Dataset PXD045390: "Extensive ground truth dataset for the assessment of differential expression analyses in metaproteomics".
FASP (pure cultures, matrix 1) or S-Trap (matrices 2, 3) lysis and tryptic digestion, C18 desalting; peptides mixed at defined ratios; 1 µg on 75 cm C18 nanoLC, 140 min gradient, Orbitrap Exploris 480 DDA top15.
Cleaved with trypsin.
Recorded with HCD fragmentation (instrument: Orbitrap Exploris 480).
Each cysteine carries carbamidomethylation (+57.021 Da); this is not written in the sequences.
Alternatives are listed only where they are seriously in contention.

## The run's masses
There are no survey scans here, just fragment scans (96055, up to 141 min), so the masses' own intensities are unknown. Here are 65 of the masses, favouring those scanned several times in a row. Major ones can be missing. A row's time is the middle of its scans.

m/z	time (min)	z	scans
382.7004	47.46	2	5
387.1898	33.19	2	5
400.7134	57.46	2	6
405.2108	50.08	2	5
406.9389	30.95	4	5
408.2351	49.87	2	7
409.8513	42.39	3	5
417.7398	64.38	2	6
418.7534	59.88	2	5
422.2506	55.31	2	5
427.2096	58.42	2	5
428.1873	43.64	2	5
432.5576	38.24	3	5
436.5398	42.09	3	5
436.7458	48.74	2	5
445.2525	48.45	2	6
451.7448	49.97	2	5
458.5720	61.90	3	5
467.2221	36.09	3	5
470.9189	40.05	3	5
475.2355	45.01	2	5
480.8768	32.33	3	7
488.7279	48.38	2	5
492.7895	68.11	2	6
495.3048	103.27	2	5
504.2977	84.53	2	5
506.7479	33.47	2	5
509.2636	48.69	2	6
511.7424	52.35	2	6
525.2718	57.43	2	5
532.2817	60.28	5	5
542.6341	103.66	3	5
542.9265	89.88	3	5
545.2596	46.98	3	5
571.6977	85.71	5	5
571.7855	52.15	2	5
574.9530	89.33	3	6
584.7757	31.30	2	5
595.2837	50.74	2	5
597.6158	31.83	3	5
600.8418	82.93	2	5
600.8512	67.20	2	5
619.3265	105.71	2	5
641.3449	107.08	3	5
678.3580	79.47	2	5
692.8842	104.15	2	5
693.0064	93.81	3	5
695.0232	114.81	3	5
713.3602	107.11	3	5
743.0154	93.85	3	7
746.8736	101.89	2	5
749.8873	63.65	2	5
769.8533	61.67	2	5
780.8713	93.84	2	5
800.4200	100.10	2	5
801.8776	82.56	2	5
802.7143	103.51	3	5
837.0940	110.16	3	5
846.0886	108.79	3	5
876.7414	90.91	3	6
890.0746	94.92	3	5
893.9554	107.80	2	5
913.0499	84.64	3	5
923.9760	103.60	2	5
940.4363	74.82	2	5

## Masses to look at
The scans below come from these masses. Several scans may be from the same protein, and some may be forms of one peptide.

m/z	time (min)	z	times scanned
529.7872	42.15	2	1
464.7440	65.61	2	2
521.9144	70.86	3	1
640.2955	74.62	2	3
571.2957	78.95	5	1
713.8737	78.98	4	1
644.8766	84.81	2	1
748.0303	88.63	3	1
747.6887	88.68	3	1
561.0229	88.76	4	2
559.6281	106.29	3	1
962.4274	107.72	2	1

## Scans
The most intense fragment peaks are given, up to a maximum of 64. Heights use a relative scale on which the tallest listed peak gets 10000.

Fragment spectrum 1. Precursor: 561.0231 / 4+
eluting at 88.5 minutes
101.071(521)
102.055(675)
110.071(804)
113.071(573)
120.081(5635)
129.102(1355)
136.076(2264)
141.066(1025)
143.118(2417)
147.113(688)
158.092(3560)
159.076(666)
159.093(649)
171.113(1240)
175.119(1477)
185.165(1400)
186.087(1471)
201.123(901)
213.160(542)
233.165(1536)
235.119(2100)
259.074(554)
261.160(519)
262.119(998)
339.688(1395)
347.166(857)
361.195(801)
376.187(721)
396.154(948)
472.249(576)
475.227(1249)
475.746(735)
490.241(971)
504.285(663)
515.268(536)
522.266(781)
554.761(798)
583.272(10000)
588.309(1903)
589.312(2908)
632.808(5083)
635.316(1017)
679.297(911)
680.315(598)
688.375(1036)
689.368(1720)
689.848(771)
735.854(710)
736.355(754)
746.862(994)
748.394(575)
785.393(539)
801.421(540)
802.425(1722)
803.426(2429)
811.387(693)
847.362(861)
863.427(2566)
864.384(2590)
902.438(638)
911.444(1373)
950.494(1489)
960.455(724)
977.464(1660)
Proposed peptide: NAPHTVEDLVGEWDRPYSR (almost certain)
Matched peaks: 102.055: immonium E, 110.071: immonium H, 136.076: immonium Y, 158.092: a2, 159.093: immonium W, 175.119: y1, 185.165: internal LV-CO, 186.087: b2, 201.123: internal TV, 213.160: internal LV, 235.119: internal PH, 339.688: y5(2+), 490.241: y7(2+), 522.266: y4, 554.761: y8(2+), 583.272: y9(2+), 632.808: y10(2+), 746.862: y12(2+), 811.387: y13(2+), 847.362: b8-NH3, 864.384: b8, 902.438: y15-H2O(2+), 911.444: y15(2+), 977.464: b9
Probably co-isolated: GLFNVIQGDR (2+, m/z 559.80): 171.113: b2, 347.166: y3, 475.227: y4, 588.309: y5, 801.421: y7

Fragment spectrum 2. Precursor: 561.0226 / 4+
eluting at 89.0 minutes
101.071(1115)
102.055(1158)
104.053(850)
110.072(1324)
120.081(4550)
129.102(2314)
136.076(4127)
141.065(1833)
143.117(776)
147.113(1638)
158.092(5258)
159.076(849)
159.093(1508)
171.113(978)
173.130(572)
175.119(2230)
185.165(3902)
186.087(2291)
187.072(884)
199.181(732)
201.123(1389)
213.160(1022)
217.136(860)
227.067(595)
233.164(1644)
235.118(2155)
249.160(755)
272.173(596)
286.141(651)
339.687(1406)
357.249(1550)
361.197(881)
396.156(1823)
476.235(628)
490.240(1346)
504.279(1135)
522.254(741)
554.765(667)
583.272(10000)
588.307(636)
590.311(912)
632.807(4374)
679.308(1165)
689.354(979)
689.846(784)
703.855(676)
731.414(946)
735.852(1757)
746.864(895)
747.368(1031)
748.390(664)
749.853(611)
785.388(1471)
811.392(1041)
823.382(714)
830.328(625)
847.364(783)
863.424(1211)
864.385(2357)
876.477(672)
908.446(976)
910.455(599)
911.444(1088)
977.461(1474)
Same precursor as scan 1 and at about the same time. Recurring here: that scan's y5(2+), y7(2+), y8(2+), y9(2+), y10(2+), y12(2+), y13(2+) and y15(2+).
Proposed peptide: NAPHTVEDLVGEWDRPYSR (almost certain)
Matched peaks: 102.055: immonium E, 110.072: immonium H, 136.076: immonium Y, 158.092: a2, 159.076: internal GE-CO, 159.093: immonium W, 173.130: internal TV-CO, 175.119: y1, 185.165: internal LV-CO, 186.087: b2, 187.072: internal GE, 201.123: internal TV, 213.160: internal LV, 235.118: internal PH, 286.141: internal VGE, 339.687: y5(2+), 490.240: y7(2+), 554.765: y8(2+), 583.272: y9(2+), 632.807: y10(2+), 679.308: internal PHTVED, 689.354: y11(2+), 746.864: y12(2+), 747.368: y12(2+) 13C, 811.392: y13(2+), 847.364: b8-NH3, 864.385: b8, 911.444: y15(2+), 977.461: b9

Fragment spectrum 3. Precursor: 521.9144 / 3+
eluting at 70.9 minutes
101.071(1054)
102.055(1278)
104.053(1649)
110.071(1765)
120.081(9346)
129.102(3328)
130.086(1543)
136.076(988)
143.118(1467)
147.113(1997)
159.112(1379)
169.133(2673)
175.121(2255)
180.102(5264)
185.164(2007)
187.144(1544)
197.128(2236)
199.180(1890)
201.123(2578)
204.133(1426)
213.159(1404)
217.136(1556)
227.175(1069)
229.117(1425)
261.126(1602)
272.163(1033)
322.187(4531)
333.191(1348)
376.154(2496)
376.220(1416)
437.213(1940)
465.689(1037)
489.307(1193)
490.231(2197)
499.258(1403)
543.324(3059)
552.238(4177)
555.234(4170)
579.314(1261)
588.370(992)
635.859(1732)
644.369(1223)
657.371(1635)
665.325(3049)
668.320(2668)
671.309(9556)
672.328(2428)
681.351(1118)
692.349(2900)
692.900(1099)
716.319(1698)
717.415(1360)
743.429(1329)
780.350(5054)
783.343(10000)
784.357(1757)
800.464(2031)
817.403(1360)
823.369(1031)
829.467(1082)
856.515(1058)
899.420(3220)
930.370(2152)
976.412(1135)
Proposed peptide: VRENGDIDLDDFR (highly likely)
Matched peaks: 102.055: immonium E, 120.081: b2-NH3(2+), 175.121: y1, 322.187: y2, 437.213: y3, 499.258: b4, 552.238: y4, 665.325: y5, 671.309: b6, 780.350: y6, 899.420: b8
Probably co-isolated: LM[Oxidation]DIGCYR (2+, m/z 522.23): 261.126: b2, 376.154: b3, 555.234: y4, 668.320: y5, 783.343: y6

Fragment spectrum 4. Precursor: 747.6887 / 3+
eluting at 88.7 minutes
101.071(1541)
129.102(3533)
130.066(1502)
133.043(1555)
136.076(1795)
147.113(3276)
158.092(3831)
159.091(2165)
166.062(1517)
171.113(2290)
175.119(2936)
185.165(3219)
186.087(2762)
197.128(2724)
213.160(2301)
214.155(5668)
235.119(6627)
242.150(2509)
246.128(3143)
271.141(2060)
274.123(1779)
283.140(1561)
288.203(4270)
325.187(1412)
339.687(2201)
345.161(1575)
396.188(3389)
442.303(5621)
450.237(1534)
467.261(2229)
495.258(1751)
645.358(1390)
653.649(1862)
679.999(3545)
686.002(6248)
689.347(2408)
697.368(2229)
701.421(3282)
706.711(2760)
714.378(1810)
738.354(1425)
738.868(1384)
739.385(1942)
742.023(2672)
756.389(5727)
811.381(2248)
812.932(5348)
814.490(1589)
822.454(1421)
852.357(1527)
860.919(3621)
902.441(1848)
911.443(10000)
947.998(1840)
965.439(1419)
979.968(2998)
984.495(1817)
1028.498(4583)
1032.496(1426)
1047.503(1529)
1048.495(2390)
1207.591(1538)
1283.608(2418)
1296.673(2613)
The same neutral mass as scan 2, in a different charge state and at about the same time. The peaks in common include that scan's b2, y1, y5(2+), y11(2+), y13(2+) and y15(2+).
Proposed peptide: NAPHTVEDLVGEWDRPYSR (highly likely)
Matched peaks: 136.076: immonium Y, 158.092: a2, 159.091: immonium W, 175.119: y1, 186.087: b2, 283.140: b3, 339.687: y5(2+), 653.649: y16(3+), 686.002: y17(3+), 689.347: y11(2+), 738.354: y12-NH3(2+), 742.023: parent-NH3(3+), 811.381: y13(2+), 860.919: y14(2+), 902.441: y15-H2O(2+), 911.443: y15(2+), 979.968: y16(2+), 1028.498: y17(2+)

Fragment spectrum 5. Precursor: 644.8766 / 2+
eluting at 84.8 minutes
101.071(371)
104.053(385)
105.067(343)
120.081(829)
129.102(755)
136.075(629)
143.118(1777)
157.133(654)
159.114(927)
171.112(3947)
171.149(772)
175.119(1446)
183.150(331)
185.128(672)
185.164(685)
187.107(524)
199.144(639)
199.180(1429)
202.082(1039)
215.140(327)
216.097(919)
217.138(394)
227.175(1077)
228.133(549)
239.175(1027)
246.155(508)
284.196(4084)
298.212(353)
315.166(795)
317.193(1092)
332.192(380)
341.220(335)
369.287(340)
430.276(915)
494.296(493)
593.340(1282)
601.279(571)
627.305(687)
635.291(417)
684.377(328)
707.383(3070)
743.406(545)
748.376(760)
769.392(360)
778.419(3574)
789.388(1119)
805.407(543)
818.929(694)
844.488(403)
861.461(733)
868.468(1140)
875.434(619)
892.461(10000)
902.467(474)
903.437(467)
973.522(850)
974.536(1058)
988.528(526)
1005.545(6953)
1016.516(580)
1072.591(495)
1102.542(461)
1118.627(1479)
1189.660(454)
Proposed peptide: VAILNANYIAAR (highly likely)
Matched peaks: 136.075: immonium Y, 143.118: a2, 157.133: internal AI-CO, 171.112: b2, 175.119: y1, 185.128: internal AI, 199.180: internal IL-CO, 227.175: internal IL, 228.133: internal LN, 246.155: y2, 284.196: b3, 298.212: internal AIL, 317.193: y3, 341.220: internal ILN, 430.276: y4, 494.296: b5-NH3, 593.340: y5, 707.383: y6, 778.419: y7, 875.434: y8-NH3, 892.461: y8, 1005.545: y9, 1118.627: y10, 1189.660: y11

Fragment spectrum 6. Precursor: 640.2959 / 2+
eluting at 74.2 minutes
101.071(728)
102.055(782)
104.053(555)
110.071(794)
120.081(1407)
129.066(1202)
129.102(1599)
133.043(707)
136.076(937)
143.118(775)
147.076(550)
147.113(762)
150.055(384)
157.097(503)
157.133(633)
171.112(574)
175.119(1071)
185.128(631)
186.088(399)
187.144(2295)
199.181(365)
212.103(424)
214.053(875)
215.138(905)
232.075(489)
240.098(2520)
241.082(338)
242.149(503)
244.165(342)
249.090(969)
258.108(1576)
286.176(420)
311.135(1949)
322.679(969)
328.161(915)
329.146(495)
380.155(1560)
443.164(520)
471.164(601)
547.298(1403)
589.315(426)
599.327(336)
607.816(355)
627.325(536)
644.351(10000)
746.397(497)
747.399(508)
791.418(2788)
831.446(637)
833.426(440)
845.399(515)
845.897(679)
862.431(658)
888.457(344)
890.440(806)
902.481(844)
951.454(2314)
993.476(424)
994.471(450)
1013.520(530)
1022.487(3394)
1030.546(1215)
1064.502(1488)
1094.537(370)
Proposed peptide: EQACFPPGAFR (almost certain)
Matched peaks: 101.071: immonium Q, 102.055: a1, 120.081: immonium F, 129.066: internal GA, 133.043: immonium C(cam), 175.119: y1, 232.075: internal AC, 240.098: b2-H2O, 241.082: b2-NH3, 258.108: b2, 311.135: b3-H2O, 322.679: y6(2+), 329.146: b3, 471.164: b4-H2O, 547.298: y5, 627.325: y6-NH3, 644.351: y6, 791.418: y7, 951.454: y8, 1022.487: y9

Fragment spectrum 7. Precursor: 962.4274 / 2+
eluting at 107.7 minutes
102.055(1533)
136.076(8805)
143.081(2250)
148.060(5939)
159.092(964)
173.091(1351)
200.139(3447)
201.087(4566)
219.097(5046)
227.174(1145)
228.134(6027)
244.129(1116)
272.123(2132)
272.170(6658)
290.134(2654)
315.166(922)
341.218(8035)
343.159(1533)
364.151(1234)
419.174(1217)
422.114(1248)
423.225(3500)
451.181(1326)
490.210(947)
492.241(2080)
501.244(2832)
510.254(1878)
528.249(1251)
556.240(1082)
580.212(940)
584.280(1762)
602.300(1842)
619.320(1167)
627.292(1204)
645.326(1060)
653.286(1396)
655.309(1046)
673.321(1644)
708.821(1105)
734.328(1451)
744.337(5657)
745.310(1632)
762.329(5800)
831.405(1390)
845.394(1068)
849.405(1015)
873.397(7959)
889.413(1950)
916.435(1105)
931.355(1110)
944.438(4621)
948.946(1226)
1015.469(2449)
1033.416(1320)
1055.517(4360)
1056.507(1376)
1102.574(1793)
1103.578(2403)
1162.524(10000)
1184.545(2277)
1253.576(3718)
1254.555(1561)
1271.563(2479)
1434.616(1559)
Proposed peptide: NLICTCPPVESYAEAAE (almost certain)
Matched peaks: 102.055: immonium E, 136.076: immonium Y, 143.081: internal AA, 148.060: y1, 200.139: a2, 201.087: y2-H2O, 219.097: y2, 227.174: internal LI, 228.134: b2, 272.123: y3-H2O, 290.134: y3, 341.218: b3, 343.159: internal AEAA, 364.151: internal YAE, 419.174: y4, 422.114: internal CTC, 423.225: internal PPVE, 451.181: internal ESYA, 490.210: y5, 501.244: b4, 510.254: internal PPVES, 584.280: b5-H2O, 602.300: b5, 653.286: y6, 673.321: internal PPVESY, 734.328: a6, 745.310: b6-NH3, 762.329: b6, 1055.517: b9, 1162.524: y11, 1184.545: b10, 1253.576: b11-H2O, 1254.555: b11-NH3, 1271.563: b11, 1434.616: b12

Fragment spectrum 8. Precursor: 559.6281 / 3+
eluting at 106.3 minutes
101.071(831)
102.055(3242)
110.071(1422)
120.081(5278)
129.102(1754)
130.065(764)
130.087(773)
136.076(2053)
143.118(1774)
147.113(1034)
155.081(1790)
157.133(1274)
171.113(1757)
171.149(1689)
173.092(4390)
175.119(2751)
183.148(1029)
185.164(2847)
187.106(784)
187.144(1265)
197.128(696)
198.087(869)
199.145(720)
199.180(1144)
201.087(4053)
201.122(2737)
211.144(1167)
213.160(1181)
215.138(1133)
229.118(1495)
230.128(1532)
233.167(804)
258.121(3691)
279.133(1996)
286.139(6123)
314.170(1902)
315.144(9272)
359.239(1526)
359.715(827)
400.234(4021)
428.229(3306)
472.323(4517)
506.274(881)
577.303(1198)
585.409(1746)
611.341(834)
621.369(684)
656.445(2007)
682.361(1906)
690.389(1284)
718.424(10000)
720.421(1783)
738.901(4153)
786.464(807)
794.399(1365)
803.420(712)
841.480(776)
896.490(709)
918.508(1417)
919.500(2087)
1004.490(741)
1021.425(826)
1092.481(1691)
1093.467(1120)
Proposed peptide: AELDRFCEAILAIR (almost certain)
Matched peaks: 102.055: immonium E, 120.081: immonium F, 173.092: a2, 175.119: y1, 201.087: b2, 314.170: b3, 359.239: y3, 472.323: y4, 585.409: y5, 656.445: y6, 682.361: y11(2+), 738.901: y12(2+), 803.420: y13(2+), 1092.481: b9

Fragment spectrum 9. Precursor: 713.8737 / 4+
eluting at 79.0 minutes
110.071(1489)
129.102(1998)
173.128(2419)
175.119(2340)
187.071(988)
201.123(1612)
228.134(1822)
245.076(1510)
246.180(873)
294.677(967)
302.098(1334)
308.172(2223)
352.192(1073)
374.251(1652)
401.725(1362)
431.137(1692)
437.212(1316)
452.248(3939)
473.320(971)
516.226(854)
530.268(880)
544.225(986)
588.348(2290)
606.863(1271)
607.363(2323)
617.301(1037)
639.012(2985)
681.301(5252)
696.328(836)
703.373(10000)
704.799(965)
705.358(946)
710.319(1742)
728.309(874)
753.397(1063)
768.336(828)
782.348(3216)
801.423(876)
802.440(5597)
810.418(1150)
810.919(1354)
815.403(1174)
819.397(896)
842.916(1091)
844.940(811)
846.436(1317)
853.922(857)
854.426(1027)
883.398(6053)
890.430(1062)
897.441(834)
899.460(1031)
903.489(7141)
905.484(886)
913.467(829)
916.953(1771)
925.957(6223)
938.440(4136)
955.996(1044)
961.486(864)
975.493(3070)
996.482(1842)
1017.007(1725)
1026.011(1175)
Proposed peptide: VAHECIIDTRPLVDSSGVTVDDVAKR (almost certain)
Matched peaks: 110.071: immonium H, 173.128: internal VT-CO, 175.119: y1, 201.123: internal VT, 294.677: y5(2+), 308.172: b3, 352.192: y6(2+), 374.251: y3, 401.725: y7(2+), 437.212: b4, 452.248: y8(2+), 473.320: y4, 588.348: y5, 639.012: y18(3+), 703.373: y6, 802.440: y7, 810.418: b14(2+), 810.919: b14(2+) 13C, 853.922: b15(2+), 854.426: b15(2+) 13C, 897.441: b16(2+), 903.489: y8, 916.953: b17-H2O(2+), 925.957: b17(2+), 938.440: b8, 975.493: b18(2+), 1017.007: b19-H2O(2+), 1026.011: b19(2+)

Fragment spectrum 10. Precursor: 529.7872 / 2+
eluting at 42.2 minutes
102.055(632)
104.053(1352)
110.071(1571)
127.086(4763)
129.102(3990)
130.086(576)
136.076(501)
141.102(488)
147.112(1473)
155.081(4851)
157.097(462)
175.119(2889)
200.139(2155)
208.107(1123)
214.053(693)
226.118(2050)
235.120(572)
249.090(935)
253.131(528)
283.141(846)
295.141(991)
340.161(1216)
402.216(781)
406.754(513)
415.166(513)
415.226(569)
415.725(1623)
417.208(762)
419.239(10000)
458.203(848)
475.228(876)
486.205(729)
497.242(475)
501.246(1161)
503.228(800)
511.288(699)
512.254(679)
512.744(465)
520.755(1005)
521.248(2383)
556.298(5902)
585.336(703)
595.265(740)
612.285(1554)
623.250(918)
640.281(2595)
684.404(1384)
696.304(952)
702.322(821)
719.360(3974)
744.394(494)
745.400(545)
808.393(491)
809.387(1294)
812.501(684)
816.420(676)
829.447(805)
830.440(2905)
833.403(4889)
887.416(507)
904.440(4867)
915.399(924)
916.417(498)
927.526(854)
Proposed peptide: MDKVNNPLK (highly likely)
Matched peaks: 104.053: immonium M, 129.102: y1-H2O, 130.086: y1-NH3, 147.112: y1, 406.754: y7(2+), 585.336: y5, 684.404: y6, 702.322: b6, 812.501: y7, 927.526: y8
Probably co-isolated: GPANYHPFR (2+, m/z 529.76): 155.081: b2, 175.119: y1, 226.118: b3, 340.161: b4, 419.239: y3, 503.228: b5, 556.298: y4, 640.281: b6, 719.360: y5, 833.403: y6, 904.440: y7

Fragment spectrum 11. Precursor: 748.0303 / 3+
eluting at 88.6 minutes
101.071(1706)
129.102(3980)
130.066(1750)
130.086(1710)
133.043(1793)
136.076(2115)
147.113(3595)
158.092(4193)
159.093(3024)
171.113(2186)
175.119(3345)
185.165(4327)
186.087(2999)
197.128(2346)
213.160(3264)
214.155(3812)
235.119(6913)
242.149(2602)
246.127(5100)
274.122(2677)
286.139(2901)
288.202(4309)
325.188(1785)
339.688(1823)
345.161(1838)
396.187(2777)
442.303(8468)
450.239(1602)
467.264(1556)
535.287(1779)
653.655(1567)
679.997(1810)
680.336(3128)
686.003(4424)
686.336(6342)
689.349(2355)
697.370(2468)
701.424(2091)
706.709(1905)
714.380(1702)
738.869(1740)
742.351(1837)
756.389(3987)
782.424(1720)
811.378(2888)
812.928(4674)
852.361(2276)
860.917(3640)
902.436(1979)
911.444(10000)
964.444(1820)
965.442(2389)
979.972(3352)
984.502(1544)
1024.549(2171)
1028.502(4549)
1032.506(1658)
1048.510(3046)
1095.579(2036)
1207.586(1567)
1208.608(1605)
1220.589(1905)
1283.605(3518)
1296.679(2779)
Proposed peptide: NAPHTVEDLVGEWDRPYSR with an M+1 precursor (highly likely)
Matched peaks: 136.076: immonium Y, 158.092: a2, 159.093: immonium W, 175.119: y1, 186.087: b2, 286.139: internal VGE, 339.688: y5(2+), 680.336: y11-H2O(2+), 686.003: y17(3+), 686.336: y17(3+) 13C, 689.349: y11(2+), 811.378: y13(2+), 860.917: y14(2+), 902.436: y15-H2O(2+), 911.444: y15(2+), 979.972: y16(2+), 1028.502: y17(2+)

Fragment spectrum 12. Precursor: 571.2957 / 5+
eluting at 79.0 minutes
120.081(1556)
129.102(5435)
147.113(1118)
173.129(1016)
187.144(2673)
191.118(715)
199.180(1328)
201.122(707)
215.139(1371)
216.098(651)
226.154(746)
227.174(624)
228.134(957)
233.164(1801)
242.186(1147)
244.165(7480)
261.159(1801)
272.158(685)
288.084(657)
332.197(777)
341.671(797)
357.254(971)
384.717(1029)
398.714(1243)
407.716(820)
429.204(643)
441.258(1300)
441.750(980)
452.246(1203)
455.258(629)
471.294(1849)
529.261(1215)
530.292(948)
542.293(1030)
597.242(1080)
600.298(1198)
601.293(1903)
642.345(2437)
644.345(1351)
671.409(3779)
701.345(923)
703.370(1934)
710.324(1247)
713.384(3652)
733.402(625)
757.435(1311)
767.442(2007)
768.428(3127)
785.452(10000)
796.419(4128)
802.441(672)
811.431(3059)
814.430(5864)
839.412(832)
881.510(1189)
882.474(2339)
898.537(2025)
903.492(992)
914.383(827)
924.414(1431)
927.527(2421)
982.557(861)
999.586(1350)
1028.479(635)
Same neutral mass as scan 9, at another charge and at about the same time. Recurring here: that scan's y6, y7, y8 and y8(2+).
Proposed peptide: VAHECIIDTRPLVDSSGVTVDDVAKR (about even)
Matched peaks: 452.246: y8(2+), 530.292: y10(2+), 597.242: b5, 703.370: y6, 710.324: b6, 802.441: y7, 903.492: y8
Probably co-isolated: LKDGDIATLNTVNIPK (3+, m/z 571.33): 147.113: y1, 242.186: b2, 244.165: y2, 529.261: b5, 642.345: b6, 671.409: y6, 713.384: b7, 785.452: y7, 814.430: b8, 898.537: y8

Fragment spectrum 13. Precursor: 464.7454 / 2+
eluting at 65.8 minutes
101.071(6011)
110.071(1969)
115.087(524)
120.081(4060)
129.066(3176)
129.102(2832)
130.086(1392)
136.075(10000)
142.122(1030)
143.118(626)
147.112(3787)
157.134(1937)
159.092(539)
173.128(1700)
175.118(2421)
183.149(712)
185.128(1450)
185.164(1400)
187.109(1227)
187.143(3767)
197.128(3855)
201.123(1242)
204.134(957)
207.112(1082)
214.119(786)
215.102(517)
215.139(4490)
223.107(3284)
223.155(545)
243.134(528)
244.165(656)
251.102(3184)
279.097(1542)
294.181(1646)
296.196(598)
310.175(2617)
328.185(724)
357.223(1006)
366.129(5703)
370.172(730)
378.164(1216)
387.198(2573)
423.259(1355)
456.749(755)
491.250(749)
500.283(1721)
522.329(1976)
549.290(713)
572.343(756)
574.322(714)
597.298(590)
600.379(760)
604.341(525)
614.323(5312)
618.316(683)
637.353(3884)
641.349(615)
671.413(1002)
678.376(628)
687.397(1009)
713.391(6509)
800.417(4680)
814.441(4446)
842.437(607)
Proposed peptide: GAYDVLYK (highly likely)
Matched peaks: 101.071: a2, 129.066: b2, 129.102: y1-H2O, 130.086: y1-NH3, 136.075: immonium Y, 147.112: y1, 310.175: y2, 328.185: internal DVL, 378.164: internal YDV, 423.259: y3, 491.250: internal YDVL, 522.329: y4, 637.353: y5, 800.417: y6

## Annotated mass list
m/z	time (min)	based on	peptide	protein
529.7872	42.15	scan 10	MDKVNNPLK	gcvP
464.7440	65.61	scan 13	GAYDVLYK	gcvP
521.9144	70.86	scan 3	VRENGDIDLDDFR	gcvP
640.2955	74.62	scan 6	EQACFPPGAFR	gcvP
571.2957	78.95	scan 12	VAHECIIDTRPLVDSSGVTVDDVAKR (uncertain)	gcvP, if the peptide is right
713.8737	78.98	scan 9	VAHECIIDTRPLVDSSGVTVDDVAKR	gcvP
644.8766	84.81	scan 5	VAILNANYIAAR	gcvP
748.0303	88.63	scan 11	NAPHTVEDLVGEWDRPYSR with an M+1 precursor	gcvP
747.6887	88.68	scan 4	NAPHTVEDLVGEWDRPYSR	gcvP
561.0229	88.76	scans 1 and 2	NAPHTVEDLVGEWDRPYSR	gcvP
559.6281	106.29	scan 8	AELDRFCEAILAIR	gcvP
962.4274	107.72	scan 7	NLICTCPPVESYAEAAE	gcvP

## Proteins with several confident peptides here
- Scans 1, 2, 3, 4, 5, 6, 7, 8, 9, 10, 11 and 13: 9 peptides of Glycine dehydrogenase (decarboxylating) (gcvP, Q1MG62, Rhizobium johnstonii). These scans cover residues 620-632, 775-786, 789-796, 802-827, 857-870, 881-919 and 938-954 of its 954 residues. Scan 12 may belong here too.